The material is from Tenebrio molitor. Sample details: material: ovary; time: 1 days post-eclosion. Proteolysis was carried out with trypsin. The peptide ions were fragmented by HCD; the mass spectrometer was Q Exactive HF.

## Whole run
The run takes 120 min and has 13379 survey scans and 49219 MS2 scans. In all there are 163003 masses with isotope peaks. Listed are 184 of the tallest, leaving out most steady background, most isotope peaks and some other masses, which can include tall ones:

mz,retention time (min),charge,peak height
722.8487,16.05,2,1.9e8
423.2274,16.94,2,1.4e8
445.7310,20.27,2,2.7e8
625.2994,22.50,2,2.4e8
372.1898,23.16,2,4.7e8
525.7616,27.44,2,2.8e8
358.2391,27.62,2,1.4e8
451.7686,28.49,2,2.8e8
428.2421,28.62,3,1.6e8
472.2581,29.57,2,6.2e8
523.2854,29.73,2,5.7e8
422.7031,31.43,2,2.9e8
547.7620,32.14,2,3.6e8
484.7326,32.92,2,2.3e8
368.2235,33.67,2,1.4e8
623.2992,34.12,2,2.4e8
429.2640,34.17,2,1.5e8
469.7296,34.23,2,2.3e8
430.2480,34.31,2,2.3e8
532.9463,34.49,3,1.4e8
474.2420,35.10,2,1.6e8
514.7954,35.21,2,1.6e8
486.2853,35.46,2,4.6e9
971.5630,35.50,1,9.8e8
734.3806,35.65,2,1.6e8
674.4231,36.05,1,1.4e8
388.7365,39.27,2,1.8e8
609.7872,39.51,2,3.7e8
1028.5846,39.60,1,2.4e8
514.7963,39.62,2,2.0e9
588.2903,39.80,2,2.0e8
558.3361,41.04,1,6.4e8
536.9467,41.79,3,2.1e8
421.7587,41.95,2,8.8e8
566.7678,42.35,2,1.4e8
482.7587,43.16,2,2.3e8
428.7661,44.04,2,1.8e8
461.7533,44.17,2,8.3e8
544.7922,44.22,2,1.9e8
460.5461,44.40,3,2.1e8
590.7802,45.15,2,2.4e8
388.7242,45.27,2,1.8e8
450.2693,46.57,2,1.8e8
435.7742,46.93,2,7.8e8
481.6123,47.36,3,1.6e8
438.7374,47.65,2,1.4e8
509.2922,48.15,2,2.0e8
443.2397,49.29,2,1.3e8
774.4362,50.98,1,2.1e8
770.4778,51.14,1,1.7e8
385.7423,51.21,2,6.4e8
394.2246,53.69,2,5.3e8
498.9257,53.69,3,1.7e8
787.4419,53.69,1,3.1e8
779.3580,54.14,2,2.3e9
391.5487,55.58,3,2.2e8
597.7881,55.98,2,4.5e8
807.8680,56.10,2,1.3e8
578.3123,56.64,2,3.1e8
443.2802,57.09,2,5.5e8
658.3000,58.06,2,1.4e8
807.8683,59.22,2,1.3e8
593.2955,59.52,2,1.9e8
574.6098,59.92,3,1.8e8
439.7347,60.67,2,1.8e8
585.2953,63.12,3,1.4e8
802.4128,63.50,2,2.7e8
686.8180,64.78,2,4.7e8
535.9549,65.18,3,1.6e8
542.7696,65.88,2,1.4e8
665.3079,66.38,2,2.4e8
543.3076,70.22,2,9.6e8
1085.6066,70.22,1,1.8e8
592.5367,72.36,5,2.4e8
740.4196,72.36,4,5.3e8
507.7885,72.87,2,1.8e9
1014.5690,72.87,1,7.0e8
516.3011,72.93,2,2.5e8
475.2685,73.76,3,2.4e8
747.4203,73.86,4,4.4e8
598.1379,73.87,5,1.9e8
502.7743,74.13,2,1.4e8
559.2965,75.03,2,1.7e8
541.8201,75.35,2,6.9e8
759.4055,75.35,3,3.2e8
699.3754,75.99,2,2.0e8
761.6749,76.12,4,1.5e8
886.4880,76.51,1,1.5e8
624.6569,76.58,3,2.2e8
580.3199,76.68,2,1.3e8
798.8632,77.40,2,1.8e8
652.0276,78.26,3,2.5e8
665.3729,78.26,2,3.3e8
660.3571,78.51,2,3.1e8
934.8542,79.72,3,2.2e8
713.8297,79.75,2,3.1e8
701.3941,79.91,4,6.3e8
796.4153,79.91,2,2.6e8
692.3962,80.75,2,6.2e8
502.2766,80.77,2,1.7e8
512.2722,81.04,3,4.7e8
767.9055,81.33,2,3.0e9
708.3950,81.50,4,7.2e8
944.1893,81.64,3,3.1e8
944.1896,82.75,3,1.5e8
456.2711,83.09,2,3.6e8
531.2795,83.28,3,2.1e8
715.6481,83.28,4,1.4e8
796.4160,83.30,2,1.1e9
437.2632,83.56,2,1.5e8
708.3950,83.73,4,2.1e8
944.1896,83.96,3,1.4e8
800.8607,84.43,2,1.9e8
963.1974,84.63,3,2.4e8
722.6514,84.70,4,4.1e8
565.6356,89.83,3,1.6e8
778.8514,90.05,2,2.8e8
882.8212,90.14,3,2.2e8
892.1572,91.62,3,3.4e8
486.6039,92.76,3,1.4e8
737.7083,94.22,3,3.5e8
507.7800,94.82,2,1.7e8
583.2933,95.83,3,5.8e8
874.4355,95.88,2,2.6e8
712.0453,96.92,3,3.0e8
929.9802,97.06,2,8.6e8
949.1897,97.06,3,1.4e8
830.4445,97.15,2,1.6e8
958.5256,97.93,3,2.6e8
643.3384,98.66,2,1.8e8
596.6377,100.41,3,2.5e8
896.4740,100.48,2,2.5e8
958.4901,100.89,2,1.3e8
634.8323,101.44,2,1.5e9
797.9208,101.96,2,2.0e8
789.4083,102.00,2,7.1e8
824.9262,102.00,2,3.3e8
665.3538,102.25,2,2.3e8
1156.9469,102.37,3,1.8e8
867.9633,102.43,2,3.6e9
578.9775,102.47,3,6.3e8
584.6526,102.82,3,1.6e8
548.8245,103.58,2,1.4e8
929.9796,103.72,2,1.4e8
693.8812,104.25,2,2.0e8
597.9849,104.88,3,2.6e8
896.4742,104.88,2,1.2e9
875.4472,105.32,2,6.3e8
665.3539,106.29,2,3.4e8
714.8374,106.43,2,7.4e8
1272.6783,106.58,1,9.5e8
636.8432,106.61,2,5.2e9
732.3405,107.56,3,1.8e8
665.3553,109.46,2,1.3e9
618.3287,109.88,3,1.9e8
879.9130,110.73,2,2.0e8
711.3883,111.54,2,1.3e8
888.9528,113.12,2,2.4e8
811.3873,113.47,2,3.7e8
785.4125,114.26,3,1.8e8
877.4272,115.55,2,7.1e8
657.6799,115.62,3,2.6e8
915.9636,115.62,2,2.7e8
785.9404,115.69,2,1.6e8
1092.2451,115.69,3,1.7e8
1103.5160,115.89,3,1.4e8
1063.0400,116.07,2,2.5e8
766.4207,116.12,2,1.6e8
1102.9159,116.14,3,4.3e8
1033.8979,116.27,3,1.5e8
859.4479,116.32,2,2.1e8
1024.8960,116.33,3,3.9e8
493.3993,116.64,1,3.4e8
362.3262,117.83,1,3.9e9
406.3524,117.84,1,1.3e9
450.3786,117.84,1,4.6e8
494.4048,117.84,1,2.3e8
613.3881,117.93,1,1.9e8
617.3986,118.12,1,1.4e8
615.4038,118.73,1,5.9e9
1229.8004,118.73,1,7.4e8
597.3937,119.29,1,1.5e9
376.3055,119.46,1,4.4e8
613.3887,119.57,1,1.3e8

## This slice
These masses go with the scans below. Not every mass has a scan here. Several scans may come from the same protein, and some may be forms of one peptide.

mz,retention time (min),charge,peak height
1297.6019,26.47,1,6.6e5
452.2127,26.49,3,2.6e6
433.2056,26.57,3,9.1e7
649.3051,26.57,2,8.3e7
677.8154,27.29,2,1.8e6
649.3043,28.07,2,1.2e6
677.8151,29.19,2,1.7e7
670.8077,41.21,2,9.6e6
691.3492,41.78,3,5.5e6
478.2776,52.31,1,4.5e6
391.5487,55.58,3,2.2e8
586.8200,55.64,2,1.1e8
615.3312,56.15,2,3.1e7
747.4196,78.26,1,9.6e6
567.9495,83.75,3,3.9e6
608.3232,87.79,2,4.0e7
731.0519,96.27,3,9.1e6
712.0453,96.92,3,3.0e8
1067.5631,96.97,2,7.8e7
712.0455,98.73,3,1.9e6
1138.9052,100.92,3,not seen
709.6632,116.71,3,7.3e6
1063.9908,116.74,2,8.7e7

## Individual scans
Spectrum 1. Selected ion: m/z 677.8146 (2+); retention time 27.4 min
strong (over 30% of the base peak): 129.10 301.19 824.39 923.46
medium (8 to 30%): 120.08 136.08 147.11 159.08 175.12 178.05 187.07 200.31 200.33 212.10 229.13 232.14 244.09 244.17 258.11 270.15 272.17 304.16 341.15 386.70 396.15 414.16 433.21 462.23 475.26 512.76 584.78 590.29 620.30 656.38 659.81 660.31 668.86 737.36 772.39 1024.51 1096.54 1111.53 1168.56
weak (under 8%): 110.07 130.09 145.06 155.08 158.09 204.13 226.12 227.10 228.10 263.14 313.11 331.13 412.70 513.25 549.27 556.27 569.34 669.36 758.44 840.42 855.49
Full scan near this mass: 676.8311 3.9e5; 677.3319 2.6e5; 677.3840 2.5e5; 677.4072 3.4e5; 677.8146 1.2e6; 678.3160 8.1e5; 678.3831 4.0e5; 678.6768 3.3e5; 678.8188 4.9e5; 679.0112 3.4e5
Likeliest peptide: DAGSTVSFDKD[Carbamidomethyl]R (prob. 0.55); DAGSTVSFDK[Carbamidomethyl]DR (prob. 0.15); another sequence or form (prob. 0.30)
Too few site-determining ions to place the modification firmly.
From: SHSP domain-containing protein (GEV33_012672, A0A8J6H942), if the peptide is right
Labelled peaks (top candidate): 120.08 = imm F, 145.06 = int GS, 158.09 = y1-NH3+, 159.08 = a2+, 175.12 = y1+, 187.07 = b2+, 244.09 = b3+, 313.11 = b4-H2O+, 331.13 = b4+, 412.70 = y6++, 414.16 = b5-H2O+, 462.23 = y7++, 475.26 = y3+, 512.76 = y8++, 556.27 = y9++, 584.78 = y10++, 590.29 = y4+, 620.30 = y11++, 737.36 = y5+, 824.39 = y6+, 923.46 = y7+, 1024.51 = y8+, 1111.53 = y9+, 1168.56 = y10+

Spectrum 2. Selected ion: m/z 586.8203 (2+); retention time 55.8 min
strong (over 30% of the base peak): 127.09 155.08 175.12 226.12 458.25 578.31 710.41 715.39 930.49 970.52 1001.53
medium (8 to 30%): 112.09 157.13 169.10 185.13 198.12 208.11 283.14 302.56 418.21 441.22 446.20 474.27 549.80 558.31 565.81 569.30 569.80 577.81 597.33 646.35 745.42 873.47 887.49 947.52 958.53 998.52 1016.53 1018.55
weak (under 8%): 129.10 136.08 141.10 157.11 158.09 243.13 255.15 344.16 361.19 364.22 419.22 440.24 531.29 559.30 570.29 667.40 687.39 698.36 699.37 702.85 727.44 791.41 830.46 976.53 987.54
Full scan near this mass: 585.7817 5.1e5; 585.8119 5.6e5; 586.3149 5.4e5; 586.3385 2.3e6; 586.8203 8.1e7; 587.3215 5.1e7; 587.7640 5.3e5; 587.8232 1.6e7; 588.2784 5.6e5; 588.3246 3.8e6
Likeliest peptide: GPAGYLRPWR (prob. 0.99)
From: SHSP domain-containing protein (GEV33_012672, A0A8J6H942)
Labelled peaks: 112.09 = imm R-NH3, 127.09 = a2+, 136.08 = imm Y, 141.10 = int PA-CO, 155.08 = b2+, 157.11 = y1-H2O+, 158.09 = y1-NH3+, 169.10 = int PA, 175.12 = y1+, 198.12 = a3+, 208.11 = b3-H2O+, 226.12 = b3+, 255.15 = a4+, 283.14 = b4+, 364.22 = y5++, 418.21 = a5+, 440.24 = y3-H2O+, 441.22 = y3-NH3+, 446.20 = b5+, 458.25 = y3+, 474.27 = y7++, 549.80 = y9-NH3++, 558.31 = y9++, 577.81 = prec-H2O++, 578.31 = prec-NH3++, 597.33 = y4-NH3+, 687.39 = a7+, 698.36 = b7-NH3+, 710.41 = y5-NH3+, 715.39 = b7+, 727.44 = y5+, 873.47 = y6-NH3+, 930.49 = y7-NH3+, 947.52 = y7+, 970.52 = a9+, 998.52 = b9+, 1001.53 = y8-NH3+, 1018.55 = y8+

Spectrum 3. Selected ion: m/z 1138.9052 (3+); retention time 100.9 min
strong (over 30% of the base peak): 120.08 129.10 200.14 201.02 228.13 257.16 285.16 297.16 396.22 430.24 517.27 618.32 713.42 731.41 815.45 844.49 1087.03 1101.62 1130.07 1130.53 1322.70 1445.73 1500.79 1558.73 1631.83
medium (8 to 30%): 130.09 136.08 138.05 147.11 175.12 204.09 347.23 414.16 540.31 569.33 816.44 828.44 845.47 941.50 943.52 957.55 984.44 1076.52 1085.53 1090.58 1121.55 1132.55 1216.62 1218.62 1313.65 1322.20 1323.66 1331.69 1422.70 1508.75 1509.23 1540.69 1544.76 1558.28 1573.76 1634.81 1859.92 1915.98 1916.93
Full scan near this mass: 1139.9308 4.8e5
Likeliest peptide: DAGSTVSFDKDRFQANLDVQQFKPEEITVK isolated at M+2 (prob. 0.50); another sequence or form (prob. 0.50)
From: SHSP domain-containing protein (GEV33_012672, A0A8J6H942), if the peptide is right
Labelled peaks: 120.08 = imm F, 129.10 = y1-H2O+, 130.09 = y1-NH3+, 147.11 = y1+, 347.23 = y3+, 414.16 = b5-H2O+, 815.45 = y7+, 984.44 = b18++, 1132.55 = prec-NH3+++

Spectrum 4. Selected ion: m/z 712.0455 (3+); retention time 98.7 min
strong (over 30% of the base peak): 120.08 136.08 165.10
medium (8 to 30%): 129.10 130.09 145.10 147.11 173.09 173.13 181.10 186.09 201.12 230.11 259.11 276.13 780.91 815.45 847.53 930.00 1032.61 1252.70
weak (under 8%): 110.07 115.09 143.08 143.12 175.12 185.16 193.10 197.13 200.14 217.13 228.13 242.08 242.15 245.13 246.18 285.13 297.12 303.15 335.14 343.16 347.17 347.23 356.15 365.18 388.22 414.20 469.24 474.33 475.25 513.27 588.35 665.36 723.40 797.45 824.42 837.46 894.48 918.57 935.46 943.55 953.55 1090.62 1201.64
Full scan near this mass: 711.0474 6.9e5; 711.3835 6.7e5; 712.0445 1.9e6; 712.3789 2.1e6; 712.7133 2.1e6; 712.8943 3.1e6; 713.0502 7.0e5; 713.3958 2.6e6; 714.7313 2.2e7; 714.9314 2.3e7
Likeliest peptide: FQANLDVQQFKPEEITVK (prob. 0.99)
From: SHSP domain-containing protein (GEV33_012672, A0A8J6H942)
Labelled peaks: 120.08 = imm F, 129.10 = y1-H2O+, 130.09 = y1-NH3+, 147.11 = y1+, 173.13 = int TV-CO, 186.09 = int AN, 200.14 = int NL-CO, 201.12 = int TV, 228.13 = int NL, 246.18 = y2+, 259.11 = b2-NH3+, 276.13 = b2+, 343.16 = int NLD, 347.17 = b3+, 347.23 = y3+, 356.15 = int PEE, 414.20 = int ANLD, 665.36 = y11-NH3++, 723.40 = y12++, 780.91 = y13++, 797.45 = y7-H2O+, 815.45 = y7+, 837.46 = y14++, 894.48 = y15++, 930.00 = y16++, 943.55 = y8+, 1090.62 = y9+, 1201.64 = y10-NH3+

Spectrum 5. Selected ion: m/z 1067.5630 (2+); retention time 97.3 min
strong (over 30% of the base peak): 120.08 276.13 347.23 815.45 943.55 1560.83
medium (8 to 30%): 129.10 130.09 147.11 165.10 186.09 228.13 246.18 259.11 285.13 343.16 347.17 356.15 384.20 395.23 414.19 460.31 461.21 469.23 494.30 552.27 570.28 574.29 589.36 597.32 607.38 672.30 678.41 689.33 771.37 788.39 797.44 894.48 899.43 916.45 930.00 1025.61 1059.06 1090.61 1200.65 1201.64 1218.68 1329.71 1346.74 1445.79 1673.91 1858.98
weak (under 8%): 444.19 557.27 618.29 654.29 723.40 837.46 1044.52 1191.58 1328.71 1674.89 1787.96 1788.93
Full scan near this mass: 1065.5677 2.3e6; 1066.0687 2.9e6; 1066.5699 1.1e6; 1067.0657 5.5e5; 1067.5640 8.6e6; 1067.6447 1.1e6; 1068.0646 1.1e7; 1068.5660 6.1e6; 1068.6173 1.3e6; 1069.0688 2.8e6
The same neutral mass as scan 4, in a different charge state. Shared peaks include that scan's y3+, y7+, y8+, y9+, y12++, y14++, y15++ and y16++.
Likeliest peptide: FQANLDVQQFKPEEITVK (prob. 0.99)
From: SHSP domain-containing protein (GEV33_012672, A0A8J6H942)
Labelled peaks: 120.08 = imm F, 129.10 = y1-H2O+, 130.09 = y1-NH3+, 147.11 = y1+, 186.09 = int AN, 228.13 = int NL, 246.18 = y2+, 259.11 = b2-NH3+, 276.13 = b2+, 343.16 = int NLD, 347.17 = b3+, 347.23 = y3+, 356.15 = int PEE, 444.19 = b4-NH3+, 460.31 = y4+, 461.21 = b4+, 469.23 = int PEEI, 557.27 = b5-NH3+, 570.28 = int PEEIT, 574.29 = b5+, 589.36 = y5+, 672.30 = b6-NH3+, 689.33 = b6+, 723.40 = y12++, 771.37 = b7-NH3+, 788.39 = b7+, 797.44 = y7-H2O+, 815.45 = y7+, 837.46 = y14++, 894.48 = y15++, 899.43 = b8-NH3+, 916.45 = b8+, 930.00 = y16++, 943.55 = y8+, 1044.52 = b9+, 1090.61 = y9+, 1191.58 = b10+, 1200.65 = y10-H2O+, 1201.64 = y10-NH3+, 1218.68 = y10+, 1328.71 = y11-H2O+, 1329.71 = y11-NH3+, 1346.74 = y11+, 1445.79 = y12+, 1560.83 = y13+, 1673.91 = y14+, 1787.96 = y15+, 1858.98 = y16+

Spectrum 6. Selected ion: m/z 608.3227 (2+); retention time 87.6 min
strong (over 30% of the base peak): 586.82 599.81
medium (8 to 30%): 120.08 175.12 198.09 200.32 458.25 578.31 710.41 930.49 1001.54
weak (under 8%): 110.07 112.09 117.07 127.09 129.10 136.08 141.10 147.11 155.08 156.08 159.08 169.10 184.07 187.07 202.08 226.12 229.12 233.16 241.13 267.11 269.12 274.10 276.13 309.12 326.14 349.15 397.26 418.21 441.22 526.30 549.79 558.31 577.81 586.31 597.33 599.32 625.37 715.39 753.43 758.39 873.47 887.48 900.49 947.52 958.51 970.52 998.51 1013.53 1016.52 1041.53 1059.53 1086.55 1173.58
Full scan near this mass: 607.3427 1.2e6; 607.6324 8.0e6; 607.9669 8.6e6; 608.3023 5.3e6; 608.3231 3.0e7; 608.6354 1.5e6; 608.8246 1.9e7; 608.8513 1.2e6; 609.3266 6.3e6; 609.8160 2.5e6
Compared with scan 2, this peptide measures about 43.00 Da heavier. Shared peaks include scan 2's y1+, y3+, y7+ and y9++. Moved by the same mass: scan 2's b2+ to 198.09, b3+ to 269.12, b4+ to 326.14, b7+ to 758.39, b9+ to 1041.53.
Likeliest peptide: [Carbamyl]-GPAGYLRPWR (prob. 0.85); another sequence or form (prob. 0.15)
From: SHSP domain-containing protein (GEV33_012672, A0A8J6H942)
Labelled peaks: 112.09 = imm R-NH3, 136.08 = imm Y, 175.12 = y1+, 198.09 = b2+, 226.12 = int PAG, 241.13 = a3+, 269.12 = b3+, 326.14 = b4+, 441.22 = y3-NH3+, 458.25 = y3+, 549.79 = y9-NH3++, 558.31 = y9++, 597.33 = y4-NH3+, 599.32 = prec-H2O++, 599.81 = prec-NH3++, 710.41 = y5-NH3+, 758.39 = b7+, 873.47 = y6-NH3+, 930.49 = y7-NH3+, 947.52 = y7+, 1001.54 = y8-NH3+, 1013.53 = a9+, 1041.53 = b9+

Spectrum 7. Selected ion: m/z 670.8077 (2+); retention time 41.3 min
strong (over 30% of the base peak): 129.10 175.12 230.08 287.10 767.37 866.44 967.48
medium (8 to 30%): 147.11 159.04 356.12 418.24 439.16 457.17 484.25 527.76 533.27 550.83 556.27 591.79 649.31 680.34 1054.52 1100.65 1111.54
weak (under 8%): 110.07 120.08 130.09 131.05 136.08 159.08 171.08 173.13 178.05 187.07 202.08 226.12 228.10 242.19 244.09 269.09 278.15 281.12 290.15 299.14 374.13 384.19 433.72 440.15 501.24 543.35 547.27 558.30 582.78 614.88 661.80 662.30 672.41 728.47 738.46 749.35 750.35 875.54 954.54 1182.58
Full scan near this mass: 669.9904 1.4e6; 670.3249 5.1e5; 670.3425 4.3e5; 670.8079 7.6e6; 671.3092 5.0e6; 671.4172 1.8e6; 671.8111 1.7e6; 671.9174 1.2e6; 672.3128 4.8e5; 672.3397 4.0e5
Likeliest peptide: [Carbamyl]-DAGSTVSFDKDR (prob. 0.90)
From: SHSP domain-containing protein (GEV33_012672, A0A8J6H942)
Labelled peaks: 120.08 = imm F, 131.05 = a1+, 159.04 = b1+, 175.12 = y1+, 202.08 = a2+, 230.08 = b2+, 269.09 = b3-H2O+, 287.10 = b3+, 290.15 = y2+, 356.12 = b4-H2O+, 374.13 = b4+, 384.19 = y6++, 418.24 = y3+, 433.72 = y7++, 457.17 = b5-H2O+, 484.25 = y8++, 527.76 = y9++, 533.27 = y4+, 547.27 = y10-H2O++, 556.27 = y10++, 582.78 = y11-H2O++, 591.79 = y11++, 661.80 = prec-H2O++, 662.30 = prec-NH3++, 680.34 = y5+, 749.35 = y6-H2O+, 750.35 = y6-NH3+, 767.37 = y6+, 866.44 = y7+, 967.48 = y8+, 1054.52 = y9+, 1111.54 = y10+, 1182.58 = y11+

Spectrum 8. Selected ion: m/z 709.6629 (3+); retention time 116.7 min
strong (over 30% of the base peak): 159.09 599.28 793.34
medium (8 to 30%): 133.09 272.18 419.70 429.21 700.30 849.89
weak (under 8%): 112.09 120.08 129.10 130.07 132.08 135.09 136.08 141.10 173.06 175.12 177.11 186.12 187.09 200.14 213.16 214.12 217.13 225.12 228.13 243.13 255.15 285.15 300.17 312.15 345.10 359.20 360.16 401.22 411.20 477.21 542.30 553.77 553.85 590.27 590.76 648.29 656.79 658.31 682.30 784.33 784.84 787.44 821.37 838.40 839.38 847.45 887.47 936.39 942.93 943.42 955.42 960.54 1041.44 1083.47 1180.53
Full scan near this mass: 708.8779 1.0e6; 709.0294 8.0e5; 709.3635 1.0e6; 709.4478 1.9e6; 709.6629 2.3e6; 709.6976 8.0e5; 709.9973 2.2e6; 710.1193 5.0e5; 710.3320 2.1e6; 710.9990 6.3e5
Likeliest peptide: [Acetyl]-SLWLWSDPFDYC[Carbamidomethyl]RPSR (prob. 0.99)
From: SHSP domain-containing protein (GEV33_012672, A0A8J6H942)
Labelled peaks: 112.09 = imm R-NH3, 120.08 = imm F, 136.08 = imm Y, 159.09 = imm W, 175.12 = y1+, 225.12 = b2-H2O+, 243.13 = b2+, 272.18 = int LW-CO, 300.17 = int LW, 359.20 = y3+, 360.16 = int DPF, 401.22 = a3+, 411.20 = b3-H2O+, 419.70 = y6++, 429.21 = b3+, 477.21 = y7++, 542.30 = b4+, 590.27 = y9-H2O++, 590.76 = y9-NH3++, 599.28 = y9++, 656.79 = y10++, 658.31 = y5-NH3+, 700.30 = y11++, 784.84 = y12-NH3++, 793.34 = y12++, 821.37 = y6-NH3+, 838.40 = y6+, 849.89 = y13++, 936.39 = y7-NH3+, 942.93 = y14++, 1083.47 = y8-NH3+, 1180.53 = y9-NH3+

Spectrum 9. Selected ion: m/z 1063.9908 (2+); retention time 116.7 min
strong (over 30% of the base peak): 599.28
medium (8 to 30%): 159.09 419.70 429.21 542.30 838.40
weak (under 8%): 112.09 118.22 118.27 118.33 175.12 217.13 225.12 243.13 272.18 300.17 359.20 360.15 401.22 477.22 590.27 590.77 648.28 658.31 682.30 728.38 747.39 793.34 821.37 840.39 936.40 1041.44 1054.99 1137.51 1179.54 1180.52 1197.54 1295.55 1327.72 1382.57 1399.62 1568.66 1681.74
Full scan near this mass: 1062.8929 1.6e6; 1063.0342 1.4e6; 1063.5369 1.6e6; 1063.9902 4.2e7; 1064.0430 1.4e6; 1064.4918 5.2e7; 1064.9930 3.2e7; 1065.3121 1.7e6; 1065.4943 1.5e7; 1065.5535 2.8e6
The same neutral mass as scan 8, in a different charge state and at about the same time. The peaks in common include that scan's b2+, b3+, b4+, y1+, y3+, y6+, y9++ and y12++.
Likeliest peptide: [Acetyl]-SLWLWSDPFDYC[Carbamidomethyl]RPSR (prob. 0.99)
From: SHSP domain-containing protein (GEV33_012672, A0A8J6H942)
Labelled peaks: 112.09 = imm R-NH3, 159.09 = imm W, 175.12 = y1+, 225.12 = b2-H2O+, 243.13 = b2+, 272.18 = int LW-CO, 300.17 = int LW, 359.20 = y3+, 360.15 = int DPF, 401.22 = a3+, 429.21 = b3+, 542.30 = b4+, 590.27 = y9-H2O++, 590.77 = y9-NH3++, 599.28 = y9++, 648.28 = y10-NH3++, 658.31 = y5-NH3+, 728.38 = b5+, 793.34 = y12++, 821.37 = y6-NH3+, 838.40 = y6+, 936.40 = y7-NH3+, 1054.99 = prec-H2O++, 1179.54 = y9-H2O+, 1180.52 = y9-NH3+, 1197.54 = y9+, 1295.55 = y10-NH3+, 1382.57 = y11-NH3+, 1568.66 = y12-NH3+, 1681.74 = y13-NH3+

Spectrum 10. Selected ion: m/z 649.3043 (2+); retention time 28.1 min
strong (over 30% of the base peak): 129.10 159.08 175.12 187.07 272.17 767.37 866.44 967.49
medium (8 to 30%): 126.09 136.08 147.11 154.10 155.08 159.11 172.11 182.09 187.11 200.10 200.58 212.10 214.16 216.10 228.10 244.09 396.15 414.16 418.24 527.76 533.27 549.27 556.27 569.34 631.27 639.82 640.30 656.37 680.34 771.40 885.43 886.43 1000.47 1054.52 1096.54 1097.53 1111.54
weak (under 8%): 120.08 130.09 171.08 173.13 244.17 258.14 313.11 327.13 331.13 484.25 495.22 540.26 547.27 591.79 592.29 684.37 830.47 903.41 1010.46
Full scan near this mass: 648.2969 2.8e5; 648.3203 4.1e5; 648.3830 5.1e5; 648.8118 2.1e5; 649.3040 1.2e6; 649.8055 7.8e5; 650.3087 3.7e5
Compared with scan 7, the neutral mass is about 43.01 Da lighter. Recurring here: that scan's y7+, y8+, y8++, y9+, y9++, y10+, y10++ and y11++. Shifted by that mass: scan 7's b2+ to 187.07, b3+ to 244.09, b4+ to 331.13.
Likeliest peptide: DAGSTVSFDKDR (prob. 0.99)
From: SHSP domain-containing protein (GEV33_012672, A0A8J6H942)
Labelled peaks: 120.08 = imm F, 159.08 = a2+, 159.11 = int VS-CO, 175.12 = y1+, 187.07 = b2+, 187.11 = int VS, 216.10 = a3+, 244.09 = b3+, 313.11 = b4-H2O+, 331.13 = b4+, 414.16 = b5-H2O+, 418.24 = y3+, 484.25 = y8++, 527.76 = y9++, 533.27 = y4+, 547.27 = y10-H2O++, 556.27 = y10++, 591.79 = y11++, 640.30 = prec-H2O++, 680.34 = y5+, 767.37 = y6+, 866.44 = y7+, 967.49 = y8+, 1054.52 = y9+, 1111.54 = y10+

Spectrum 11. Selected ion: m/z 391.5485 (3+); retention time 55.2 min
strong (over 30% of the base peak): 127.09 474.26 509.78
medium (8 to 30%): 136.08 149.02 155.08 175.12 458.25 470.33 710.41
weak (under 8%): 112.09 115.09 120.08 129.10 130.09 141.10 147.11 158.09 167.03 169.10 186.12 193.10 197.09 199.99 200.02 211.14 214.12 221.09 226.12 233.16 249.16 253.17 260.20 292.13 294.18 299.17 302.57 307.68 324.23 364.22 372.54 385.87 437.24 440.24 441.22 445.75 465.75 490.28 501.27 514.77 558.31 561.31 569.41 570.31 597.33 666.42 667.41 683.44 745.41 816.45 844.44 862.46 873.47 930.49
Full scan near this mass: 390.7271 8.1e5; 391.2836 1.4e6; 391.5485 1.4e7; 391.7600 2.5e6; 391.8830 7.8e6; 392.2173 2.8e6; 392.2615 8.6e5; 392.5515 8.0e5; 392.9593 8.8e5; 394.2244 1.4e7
The same neutral mass as scan 2, at another charge. The peaks in common include that scan's b2+, b3+, y1+, y3+, y5++, y7++ and y9++.
Likeliest peptide: GPAGYLRPWR (prob. 0.99)
From: SHSP domain-containing protein (GEV33_012672, A0A8J6H942)
Labelled peaks: 112.09 = imm R-NH3, 127.09 = a2+, 136.08 = imm Y, 141.10 = int PA-CO, 155.08 = b2+, 158.09 = y1-NH3+, 169.10 = int PA, 175.12 = y1+, 193.10 = int GY-CO, 221.09 = int GY, 226.12 = b3+, 292.13 = int AGY, 299.17 = y4-NH3++, 307.68 = y4++, 364.22 = y5++, 372.54 = y9+++, 385.87 = prec-NH3+++, 437.24 = y6-NH3++, 440.24 = y3-H2O+, 441.22 = y3-NH3+, 445.75 = y6++, 458.25 = y3+, 465.75 = y7-NH3++, 474.26 = y7++, 490.28 = int GYLR, 501.27 = y8-NH3++, 509.78 = y8++, 558.31 = y9++, 597.33 = y4-NH3+, 710.41 = y5-NH3+, 873.47 = y6-NH3+, 930.49 = y7-NH3+

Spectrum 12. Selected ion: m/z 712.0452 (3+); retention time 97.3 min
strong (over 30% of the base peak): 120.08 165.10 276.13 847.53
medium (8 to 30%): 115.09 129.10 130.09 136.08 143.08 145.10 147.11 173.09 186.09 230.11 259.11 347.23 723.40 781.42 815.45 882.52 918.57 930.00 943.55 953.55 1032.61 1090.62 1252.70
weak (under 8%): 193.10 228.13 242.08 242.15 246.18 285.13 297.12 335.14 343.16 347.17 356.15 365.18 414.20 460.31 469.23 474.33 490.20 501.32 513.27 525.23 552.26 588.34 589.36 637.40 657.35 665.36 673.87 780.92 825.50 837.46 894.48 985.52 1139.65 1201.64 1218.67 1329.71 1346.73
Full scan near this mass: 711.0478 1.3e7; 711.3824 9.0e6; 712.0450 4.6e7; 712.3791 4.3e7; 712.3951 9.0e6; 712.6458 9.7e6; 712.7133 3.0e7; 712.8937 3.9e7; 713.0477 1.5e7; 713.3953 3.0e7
Same precursor as scan 4. The peaks in common include scan 4's y7+, y8+, y9+, y12++, y13++, y14++, y15++ and y16++.
Likeliest peptide: FQANLDVQQFKPEEITVK (prob. 0.99)
From: SHSP domain-containing protein (GEV33_012672, A0A8J6H942)
Labelled peaks: 120.08 = imm F, 129.10 = y1-H2O+, 130.09 = y1-NH3+, 147.11 = y1+, 186.09 = int AN, 228.13 = int NL, 246.18 = y2+, 259.11 = b2-NH3+, 276.13 = b2+, 343.16 = int NLD, 347.17 = b3+, 347.23 = y3+, 356.15 = int PEE, 414.20 = int ANLD, 460.31 = y4+, 469.23 = int PEEI, 589.36 = y5+, 665.36 = y11-NH3++, 673.87 = y11++, 723.40 = y12++, 780.92 = y13++, 781.42 = y13++ isotope, 815.45 = y7+, 837.46 = y14++, 894.48 = y15++, 930.00 = y16++, 943.55 = y8+, 985.52 = y17-NH3++, 1090.62 = y9+, 1201.64 = y10-NH3+, 1218.67 = y10+, 1329.71 = y11-NH3+, 1346.73 = y11+
Likely co-fragmented peptide: TAGYNAPLYTLIK, 2+, precursor 712.89. Ions: 173.09 = b2+, 230.11 = b3+, 474.33 = y4+, 847.53 = y7+, 918.57 = y8+, 1032.61 = y9+, 1252.70 = y11+

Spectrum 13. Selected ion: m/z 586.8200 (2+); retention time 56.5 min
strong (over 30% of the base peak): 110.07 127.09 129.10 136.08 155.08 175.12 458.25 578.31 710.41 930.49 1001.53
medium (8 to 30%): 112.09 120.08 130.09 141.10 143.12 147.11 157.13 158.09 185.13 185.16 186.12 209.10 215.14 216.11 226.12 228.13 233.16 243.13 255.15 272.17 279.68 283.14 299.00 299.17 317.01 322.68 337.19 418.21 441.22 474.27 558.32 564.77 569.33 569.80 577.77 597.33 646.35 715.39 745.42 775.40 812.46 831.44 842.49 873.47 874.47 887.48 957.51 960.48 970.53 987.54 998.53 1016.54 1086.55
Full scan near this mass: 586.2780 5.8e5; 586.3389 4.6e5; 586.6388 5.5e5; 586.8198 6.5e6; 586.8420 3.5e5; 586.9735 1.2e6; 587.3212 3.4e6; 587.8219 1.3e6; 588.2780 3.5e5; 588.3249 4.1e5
Same precursor as scan 2. The peaks in common include that scan's b2+, b3+, b4+, b7+, y1+, y3+ and y7++.
Likeliest peptide: GPAGYLRPWR (prob. 0.99)
From: SHSP domain-containing protein (GEV33_012672, A0A8J6H942)
Labelled peaks: 112.09 = imm R-NH3, 127.09 = a2+, 136.08 = imm Y, 155.08 = b2+, 158.09 = y1-NH3+, 175.12 = y1+, 226.12 = b3+, 255.15 = a4+, 283.14 = b4+, 441.22 = y3-NH3+, 458.25 = y3+, 474.27 = y7++, 597.33 = y4-NH3+, 710.41 = y5-NH3+, 715.39 = b7+, 873.47 = y6-NH3+, 930.49 = y7-NH3+, 1001.53 = y8-NH3+

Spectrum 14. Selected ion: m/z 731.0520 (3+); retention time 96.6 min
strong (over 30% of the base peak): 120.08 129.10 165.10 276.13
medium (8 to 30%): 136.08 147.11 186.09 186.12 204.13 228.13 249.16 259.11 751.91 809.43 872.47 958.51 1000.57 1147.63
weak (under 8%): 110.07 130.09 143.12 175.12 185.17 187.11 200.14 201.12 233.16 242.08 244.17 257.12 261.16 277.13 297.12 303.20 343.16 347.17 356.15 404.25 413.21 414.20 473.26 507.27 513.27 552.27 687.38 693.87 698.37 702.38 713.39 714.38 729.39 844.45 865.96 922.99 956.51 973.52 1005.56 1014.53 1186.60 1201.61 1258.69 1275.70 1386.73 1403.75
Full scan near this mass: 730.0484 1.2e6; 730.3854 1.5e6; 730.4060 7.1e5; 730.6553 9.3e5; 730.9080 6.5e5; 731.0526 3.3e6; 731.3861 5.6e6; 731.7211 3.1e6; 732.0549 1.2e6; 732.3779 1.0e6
Likeliest peptide: unknown

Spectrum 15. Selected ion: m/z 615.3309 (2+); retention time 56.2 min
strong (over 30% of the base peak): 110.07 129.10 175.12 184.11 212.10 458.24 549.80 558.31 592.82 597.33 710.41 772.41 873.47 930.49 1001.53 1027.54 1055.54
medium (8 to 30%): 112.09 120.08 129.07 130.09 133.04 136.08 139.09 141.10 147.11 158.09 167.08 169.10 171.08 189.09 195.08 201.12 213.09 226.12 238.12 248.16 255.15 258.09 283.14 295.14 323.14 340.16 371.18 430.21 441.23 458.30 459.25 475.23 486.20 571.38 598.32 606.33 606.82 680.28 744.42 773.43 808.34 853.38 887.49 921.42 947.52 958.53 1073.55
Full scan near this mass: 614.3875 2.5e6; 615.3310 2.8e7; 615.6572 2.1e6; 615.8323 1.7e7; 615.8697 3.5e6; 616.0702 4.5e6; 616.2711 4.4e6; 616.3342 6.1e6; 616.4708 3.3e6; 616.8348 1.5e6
Compared with scan 2, the neutral mass is about 57.02 Da heavier. Shared peaks include scan 2's y1+, y7+ and y9++. Shifted by that mass: that scan's b2+ to 212.10, b3+ to 283.14, b4+ to 340.16, b7+ to 772.41, b9+ to 1055.54.
Likeliest peptide: [Carbamidomethyl]-GPAGYLRPWR (prob. 0.65); another sequence or form (prob. 0.35)
From: SHSP domain-containing protein (GEV33_012672, A0A8J6H942), if the peptide is right
Labelled peaks: 112.09 = imm R-NH3, 129.07 = int AG, 136.08 = imm Y, 141.10 = int PA-CO, 158.09 = y1-NH3+, 169.10 = int PA, 175.12 = y1+, 184.11 = a2+, 212.10 = b2+, 226.12 = int PAG, 255.15 = a3+, 283.14 = b3+, 340.16 = b4+, 441.23 = y3-NH3+, 549.80 = y9-NH3++, 558.31 = y9++, 597.33 = y4-NH3+, 606.33 = prec-H2O++, 606.82 = prec-NH3++, 710.41 = y5-NH3+, 744.42 = a7+, 772.41 = b7+, 873.47 = y6-NH3+, 930.49 = y7-NH3+, 947.52 = y7+, 1001.53 = y8-NH3+, 1027.54 = a9+, 1055.54 = b9+

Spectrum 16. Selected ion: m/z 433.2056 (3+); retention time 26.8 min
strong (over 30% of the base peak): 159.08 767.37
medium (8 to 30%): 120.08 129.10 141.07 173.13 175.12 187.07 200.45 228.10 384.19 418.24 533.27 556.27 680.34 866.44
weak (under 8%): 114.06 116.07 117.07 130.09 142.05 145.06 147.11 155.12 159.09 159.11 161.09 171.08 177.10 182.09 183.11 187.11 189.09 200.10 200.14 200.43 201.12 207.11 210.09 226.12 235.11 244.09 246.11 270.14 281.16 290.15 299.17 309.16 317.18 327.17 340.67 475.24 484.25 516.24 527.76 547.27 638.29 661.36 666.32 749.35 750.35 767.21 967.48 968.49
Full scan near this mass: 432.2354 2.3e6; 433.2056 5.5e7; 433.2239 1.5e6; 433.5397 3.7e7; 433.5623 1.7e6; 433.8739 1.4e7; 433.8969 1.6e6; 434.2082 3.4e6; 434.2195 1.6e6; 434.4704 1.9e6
The same neutral mass as scan 10, in a different charge state. Recurring here: scan 10's y4+, y5+, y6+, y7+, y8+, y8++, y9++ and y10++.
Likeliest peptide: DAGSTVSFDKDR (prob. 0.99)
From: SHSP domain-containing protein (GEV33_012672, A0A8J6H942)
Labelled peaks: 117.07 = int GS-CO, 120.08 = imm F, 145.06 = int GS, 159.08 = a2+, 161.09 = int ST-CO, 171.08 = int ST-H2O, 173.13 = int TV-CO, 175.12 = y1+, 183.11 = int TV-H2O, 187.07 = b2+, 187.11 = int VS, 189.09 = int ST, 201.12 = int TV, 207.11 = int SF-CO, 228.10 = int GST-H2O, 235.11 = int SF, 244.09 = b3+, 246.11 = int GST, 290.15 = y2+, 340.67 = y5++, 384.19 = y6++, 418.24 = y3+, 475.24 = y8-H2O++, 484.25 = y8++, 516.24 = y4-NH3+, 527.76 = y9++, 533.27 = y4+, 547.27 = y10-H2O++, 556.27 = y10++, 680.34 = y5+, 749.35 = y6-H2O+, 767.37 = y6+, 866.44 = y7+, 967.48 = y8+

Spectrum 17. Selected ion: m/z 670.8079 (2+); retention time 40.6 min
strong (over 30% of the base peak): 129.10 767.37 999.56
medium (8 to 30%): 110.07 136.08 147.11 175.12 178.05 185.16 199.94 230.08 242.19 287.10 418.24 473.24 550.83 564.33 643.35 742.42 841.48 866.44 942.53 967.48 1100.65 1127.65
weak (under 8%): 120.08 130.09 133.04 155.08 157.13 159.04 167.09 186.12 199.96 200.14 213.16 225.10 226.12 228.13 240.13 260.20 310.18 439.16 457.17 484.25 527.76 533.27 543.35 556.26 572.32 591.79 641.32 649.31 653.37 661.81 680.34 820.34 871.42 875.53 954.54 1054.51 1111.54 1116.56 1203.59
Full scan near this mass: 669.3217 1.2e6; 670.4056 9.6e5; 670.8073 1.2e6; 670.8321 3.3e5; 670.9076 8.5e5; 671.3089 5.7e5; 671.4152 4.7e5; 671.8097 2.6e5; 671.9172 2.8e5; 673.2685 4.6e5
The same precursor as scan 7. Shared peaks include that scan's y6+, y7+, y8+, y8++, y9+, y9++, y10+ and y11++.
Likeliest peptide: [Carbamyl]-DAGSTVSFDKDR (prob. 0.85); another sequence or form (prob. 0.15)
From: SHSP domain-containing protein (GEV33_012672, A0A8J6H942)
Labelled peaks: 120.08 = imm F, 159.04 = b1+, 175.12 = y1+, 230.08 = b2+, 287.10 = b3+, 418.24 = y3+, 457.17 = b5-H2O+, 484.25 = y8++, 527.76 = y9++, 533.27 = y4+, 591.79 = y11++, 661.81 = prec-H2O++, 680.34 = y5+, 767.37 = y6+, 866.44 = y7+, 967.48 = y8+, 1054.51 = y9+, 1111.54 = y10+

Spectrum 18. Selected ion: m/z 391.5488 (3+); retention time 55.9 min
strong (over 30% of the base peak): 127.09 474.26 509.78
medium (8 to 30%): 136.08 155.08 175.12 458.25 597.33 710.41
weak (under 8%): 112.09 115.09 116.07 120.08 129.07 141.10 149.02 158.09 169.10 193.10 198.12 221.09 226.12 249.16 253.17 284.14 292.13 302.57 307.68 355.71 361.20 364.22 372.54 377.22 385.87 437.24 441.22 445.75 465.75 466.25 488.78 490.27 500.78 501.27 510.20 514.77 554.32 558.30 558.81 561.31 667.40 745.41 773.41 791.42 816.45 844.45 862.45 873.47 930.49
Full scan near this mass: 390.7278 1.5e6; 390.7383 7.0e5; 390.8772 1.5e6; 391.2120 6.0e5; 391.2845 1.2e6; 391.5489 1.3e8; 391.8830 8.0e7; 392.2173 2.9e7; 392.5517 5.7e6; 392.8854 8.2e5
The same neutral mass as scan 13, at another charge. Recurring here: scan 13's b2+, b3+, y1+, y3+ and y7++.
Likeliest peptide: GPAGYLRPWR (prob. 0.99)
From: SHSP domain-containing protein (GEV33_012672, A0A8J6H942)
Labelled peaks: 112.09 = imm R-NH3, 127.09 = a2+, 129.07 = int AG, 136.08 = imm Y, 141.10 = int PA-CO, 155.08 = b2+, 158.09 = y1-NH3+, 169.10 = int PA, 175.12 = y1+, 193.10 = int GY-CO, 198.12 = a3+, 221.09 = int GY, 226.12 = b3+, 284.14 = int PW, 292.13 = int AGY, 307.68 = y4++, 355.71 = y5-NH3++, 361.20 = y2+, 364.22 = y5++, 372.54 = y9+++, 385.87 = prec-NH3+++, 437.24 = y6-NH3++, 441.22 = y3-NH3+, 445.75 = y6++, 458.25 = y3+, 465.75 = y7-NH3++, 474.26 = y7++, 490.27 = int GYLR, 501.27 = y8-NH3++, 509.78 = y8++, 597.33 = y4-NH3+, 710.41 = y5-NH3+, 873.47 = y6-NH3+, 930.49 = y7-NH3+

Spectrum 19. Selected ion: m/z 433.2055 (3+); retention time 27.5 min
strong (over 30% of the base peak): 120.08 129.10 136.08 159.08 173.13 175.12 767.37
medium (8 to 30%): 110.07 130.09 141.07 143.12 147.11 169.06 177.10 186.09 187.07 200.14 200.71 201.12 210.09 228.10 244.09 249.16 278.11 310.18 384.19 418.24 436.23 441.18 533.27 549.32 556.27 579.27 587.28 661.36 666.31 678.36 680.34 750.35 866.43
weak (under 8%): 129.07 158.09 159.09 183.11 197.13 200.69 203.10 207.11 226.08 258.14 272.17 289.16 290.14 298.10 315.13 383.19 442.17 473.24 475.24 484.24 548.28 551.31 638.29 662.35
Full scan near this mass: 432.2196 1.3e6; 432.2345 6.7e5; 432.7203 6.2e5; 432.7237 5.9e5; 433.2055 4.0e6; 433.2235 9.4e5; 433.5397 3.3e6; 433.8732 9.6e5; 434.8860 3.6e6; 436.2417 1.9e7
Same precursor as scan 16. Recurring here: scan 16's y3+, y4+, y5+, y6+, y6++, y7+, y8++ and y10++.
Likeliest peptide: DAGSTVSFDKDR (prob. 0.99)
From: SHSP domain-containing protein (GEV33_012672, A0A8J6H942)
Labelled peaks: 120.08 = imm F, 129.07 = int AG, 158.09 = y1-NH3+, 159.08 = a2+, 169.06 = b2-H2O+, 173.13 = int TV-CO, 175.12 = y1+, 183.11 = int TV-H2O, 187.07 = b2+, 201.12 = int TV, 226.08 = b3-H2O+, 244.09 = b3+, 290.14 = y2+, 384.19 = y6++, 418.24 = y3+, 475.24 = y8-H2O++, 484.24 = y8++, 533.27 = y4+, 556.27 = y10++, 680.34 = y5+, 750.35 = y6-NH3+, 767.37 = y6+, 866.43 = y7+

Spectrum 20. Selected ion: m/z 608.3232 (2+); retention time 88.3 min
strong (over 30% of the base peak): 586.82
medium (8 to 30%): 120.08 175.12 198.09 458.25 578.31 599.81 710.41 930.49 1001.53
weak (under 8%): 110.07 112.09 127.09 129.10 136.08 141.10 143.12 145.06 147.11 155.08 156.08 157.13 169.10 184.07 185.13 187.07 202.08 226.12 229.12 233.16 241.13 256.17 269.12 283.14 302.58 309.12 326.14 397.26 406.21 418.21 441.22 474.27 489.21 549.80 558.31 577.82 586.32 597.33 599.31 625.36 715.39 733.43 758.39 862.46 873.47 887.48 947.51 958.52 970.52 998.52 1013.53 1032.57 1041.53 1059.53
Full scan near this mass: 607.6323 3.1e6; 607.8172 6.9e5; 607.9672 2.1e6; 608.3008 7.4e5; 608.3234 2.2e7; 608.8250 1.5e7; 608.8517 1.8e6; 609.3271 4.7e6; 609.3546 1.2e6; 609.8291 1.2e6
Same precursor as scan 6. Shared peaks include scan 6's b3+, b4+, b7+, b9+, y1+, y3+, y7+ and y9++.
Likeliest peptide: [Carbamyl]-GPAGYLRPWR (prob. 0.90)
From: SHSP domain-containing protein (GEV33_012672, A0A8J6H942)
Labelled peaks: 112.09 = imm R-NH3, 136.08 = imm Y, 141.10 = int PA-CO, 169.10 = int PA, 175.12 = y1+, 198.09 = b2+, 226.12 = int PAG, 241.13 = a3+, 269.12 = b3+, 326.14 = b4+, 441.22 = y3-NH3+, 458.25 = y3+, 474.27 = y7++, 489.21 = b5+, 549.80 = y9-NH3++, 558.31 = y9++, 597.33 = y4-NH3+, 599.31 = prec-H2O++, 599.81 = prec-NH3++, 710.41 = y5-NH3+, 758.39 = b7+, 873.47 = y6-NH3+, 930.49 = y7-NH3+, 947.51 = y7+, 1001.53 = y8-NH3+, 1013.53 = a9+, 1041.53 = b9+

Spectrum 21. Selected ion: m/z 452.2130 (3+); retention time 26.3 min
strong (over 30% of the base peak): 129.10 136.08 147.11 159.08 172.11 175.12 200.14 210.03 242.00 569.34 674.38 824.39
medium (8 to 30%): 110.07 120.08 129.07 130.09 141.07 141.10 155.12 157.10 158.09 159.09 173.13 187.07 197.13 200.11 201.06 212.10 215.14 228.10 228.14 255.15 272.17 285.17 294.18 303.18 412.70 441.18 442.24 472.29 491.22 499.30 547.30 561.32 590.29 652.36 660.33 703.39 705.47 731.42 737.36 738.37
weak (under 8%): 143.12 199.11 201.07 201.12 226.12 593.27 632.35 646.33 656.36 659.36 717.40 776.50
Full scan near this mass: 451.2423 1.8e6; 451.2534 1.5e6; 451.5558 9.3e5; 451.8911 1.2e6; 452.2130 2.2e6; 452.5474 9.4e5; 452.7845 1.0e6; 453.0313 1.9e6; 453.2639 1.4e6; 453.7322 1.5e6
Likeliest peptide: DAGSTVSFD[Carbamidomethyl]KDR (prob. 0.15); DAGSTVSFDKD[Carbamidomethyl]R (prob. 0.15); DAGSTVSFDK[Carbamidomethyl]DR (prob. 0.05); another sequence or form (prob. 0.65)
Too few site-determining ions to place the modification firmly.
From: SHSP domain-containing protein (GEV33_012672, A0A8J6H942), if the peptide is right
Labelled peaks (top candidate): 120.08 = imm F, 158.09 = y1-NH3+, 159.08 = a2+, 175.12 = y1+, 187.07 = b2+, 412.70 = y6++, 590.29 = y4+, 737.36 = y5+, 824.39 = y6+

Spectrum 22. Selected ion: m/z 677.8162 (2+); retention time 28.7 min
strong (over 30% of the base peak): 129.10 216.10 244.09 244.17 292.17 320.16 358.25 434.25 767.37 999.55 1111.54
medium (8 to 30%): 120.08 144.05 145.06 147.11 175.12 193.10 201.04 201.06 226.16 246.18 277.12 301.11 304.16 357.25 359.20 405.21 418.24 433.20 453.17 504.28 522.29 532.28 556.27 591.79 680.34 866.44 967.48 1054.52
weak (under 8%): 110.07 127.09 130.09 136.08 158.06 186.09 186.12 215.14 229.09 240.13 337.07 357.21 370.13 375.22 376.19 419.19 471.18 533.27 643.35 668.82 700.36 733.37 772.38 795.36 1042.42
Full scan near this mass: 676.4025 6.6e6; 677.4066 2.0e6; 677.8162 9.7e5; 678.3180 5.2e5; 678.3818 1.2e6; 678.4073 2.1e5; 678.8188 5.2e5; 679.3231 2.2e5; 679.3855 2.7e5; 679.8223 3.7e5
Likeliest peptide: D[Carbamidomethyl]AGSTVSFDKDR (prob. 0.45); [Carbamidomethyl]-DAGSTVSFDKDR (prob. 0.40)
Too few site-determining ions to place the modification firmly.
From: SHSP domain-containing protein (GEV33_012672, A0A8J6H942)
Labelled peaks (top candidate): 120.08 = imm F, 145.06 = a1+, 175.12 = y1+, 216.10 = a2+, 244.09 = b2+, 301.11 = b3+, 370.13 = b4-H2O+, 418.24 = y3+, 471.18 = b5-H2O+, 533.27 = y4+, 556.27 = y10++, 591.79 = y11++, 680.34 = y5+, 767.37 = y6+, 866.44 = y7+, 967.48 = y8+, 1054.52 = y9+, 1111.54 = y10+

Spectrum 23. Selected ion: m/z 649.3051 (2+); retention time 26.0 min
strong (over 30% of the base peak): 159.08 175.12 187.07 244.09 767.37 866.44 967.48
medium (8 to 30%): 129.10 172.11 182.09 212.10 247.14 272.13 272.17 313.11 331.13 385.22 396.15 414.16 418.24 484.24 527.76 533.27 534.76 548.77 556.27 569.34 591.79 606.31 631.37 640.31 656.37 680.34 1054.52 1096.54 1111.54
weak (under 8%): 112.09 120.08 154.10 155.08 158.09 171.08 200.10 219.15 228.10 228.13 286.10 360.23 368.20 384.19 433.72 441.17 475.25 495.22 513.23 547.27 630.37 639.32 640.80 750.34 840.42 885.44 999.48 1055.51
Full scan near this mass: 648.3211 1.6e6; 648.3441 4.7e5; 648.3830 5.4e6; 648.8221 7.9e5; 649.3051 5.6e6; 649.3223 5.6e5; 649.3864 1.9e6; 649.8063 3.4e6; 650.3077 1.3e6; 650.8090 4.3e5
The same neutral mass as scan 16, at another charge. Recurring here: that scan's y5+, y6+, y6++, y7+, y8+, y8++, y9++ and y10++.
Likeliest peptide: DAGSTVSFDKDR (prob. 0.99)
From: SHSP domain-containing protein (GEV33_012672, A0A8J6H942)
Labelled peaks: 112.09 = imm R-NH3, 120.08 = imm F, 158.09 = y1-NH3+, 159.08 = a2+, 175.12 = y1+, 187.07 = b2+, 244.09 = b3+, 272.13 = y2-H2O+, 313.11 = b4-H2O+, 331.13 = b4+, 384.19 = y6++, 414.16 = b5-H2O+, 418.24 = y3+, 433.72 = y7++, 475.25 = y8-H2O++, 484.24 = y8++, 513.23 = b6-H2O+, 527.76 = y9++, 533.27 = y4+, 547.27 = y10-H2O++, 556.27 = y10++, 591.79 = y11++, 680.34 = y5+, 750.34 = y6-NH3+, 767.37 = y6+, 866.44 = y7+, 967.48 = y8+, 1054.52 = y9+, 1111.54 = y10+
Likely co-fragmented peptide: QAPNNDSPTVPR, 2+, precursor 648.32. Ions: 200.10 = b2+, 272.17 = y2+, 569.34 = y5+, 656.37 = y6+, 885.44 = y8+, 999.48 = y9+, 1096.54 = y10+

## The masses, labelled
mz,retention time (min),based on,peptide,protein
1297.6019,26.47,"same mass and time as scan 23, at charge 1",DAGSTVSFDKDR,SHSP domain-containing protein (A0A8J6H942)
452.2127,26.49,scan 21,DAGSTVSFD[Carbamidomethyl]KDR (only a guess),"SHSP domain-containing protein (A0A8J6H942), if the peptide is right"
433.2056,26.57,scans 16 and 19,DAGSTVSFDKDR,SHSP domain-containing protein (A0A8J6H942)
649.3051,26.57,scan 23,DAGSTVSFDKDR,SHSP domain-containing protein (A0A8J6H942)
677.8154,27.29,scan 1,DAGSTVSFDKD[Carbamidomethyl]R (uncertain),"SHSP domain-containing protein (A0A8J6H942), if the peptide is right"
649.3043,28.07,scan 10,DAGSTVSFDKDR,SHSP domain-containing protein (A0A8J6H942)
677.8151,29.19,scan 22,D[Carbamidomethyl]AGSTVSFDKDR (site uncertain),SHSP domain-containing protein (A0A8J6H942)
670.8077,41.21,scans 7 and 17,[Carbamyl]-DAGSTVSFDKDR,SHSP domain-containing protein (A0A8J6H942)
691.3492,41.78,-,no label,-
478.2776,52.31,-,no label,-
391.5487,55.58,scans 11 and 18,GPAGYLRPWR,SHSP domain-containing protein (A0A8J6H942)
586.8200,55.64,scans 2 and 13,GPAGYLRPWR,SHSP domain-containing protein (A0A8J6H942)
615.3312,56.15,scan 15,[Carbamidomethyl]-GPAGYLRPWR (uncertain),"SHSP domain-containing protein (A0A8J6H942), if the peptide is right"
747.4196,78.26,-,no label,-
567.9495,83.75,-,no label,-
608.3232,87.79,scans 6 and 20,[Carbamyl]-GPAGYLRPWR,SHSP domain-containing protein (A0A8J6H942)
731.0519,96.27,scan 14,no label,-
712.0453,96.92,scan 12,FQANLDVQQFKPEEITVK,SHSP domain-containing protein (A0A8J6H942)
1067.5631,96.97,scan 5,FQANLDVQQFKPEEITVK,SHSP domain-containing protein (A0A8J6H942)
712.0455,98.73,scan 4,FQANLDVQQFKPEEITVK,SHSP domain-containing protein (A0A8J6H942)
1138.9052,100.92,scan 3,DAGSTVSFDKDRFQANLDVQQFKPEEITVK isolated at M+2 (uncertain),"SHSP domain-containing protein (A0A8J6H942), if the peptide is right"
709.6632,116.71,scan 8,[Acetyl]-SLWLWSDPFDYC[Carbamidomethyl]RPSR,SHSP domain-containing protein (A0A8J6H942)
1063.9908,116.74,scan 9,[Acetyl]-SLWLWSDPFDYC[Carbamidomethyl]RPSR,SHSP domain-containing protein (A0A8J6H942)

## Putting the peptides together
- Scans 2, 4, 5, 6, 7, 8, 9, 10, 11, 12, 13, 16, 17, 18, 19, 20, 22 and 23: 4 peptides of SHSP domain-containing protein (GEV33_012672, A0A8J6H942). These scans cover residues 2-17, 47-56 and 63-92 of its 185 residues. Scans 1, 3, 15 and 21 may belong here too.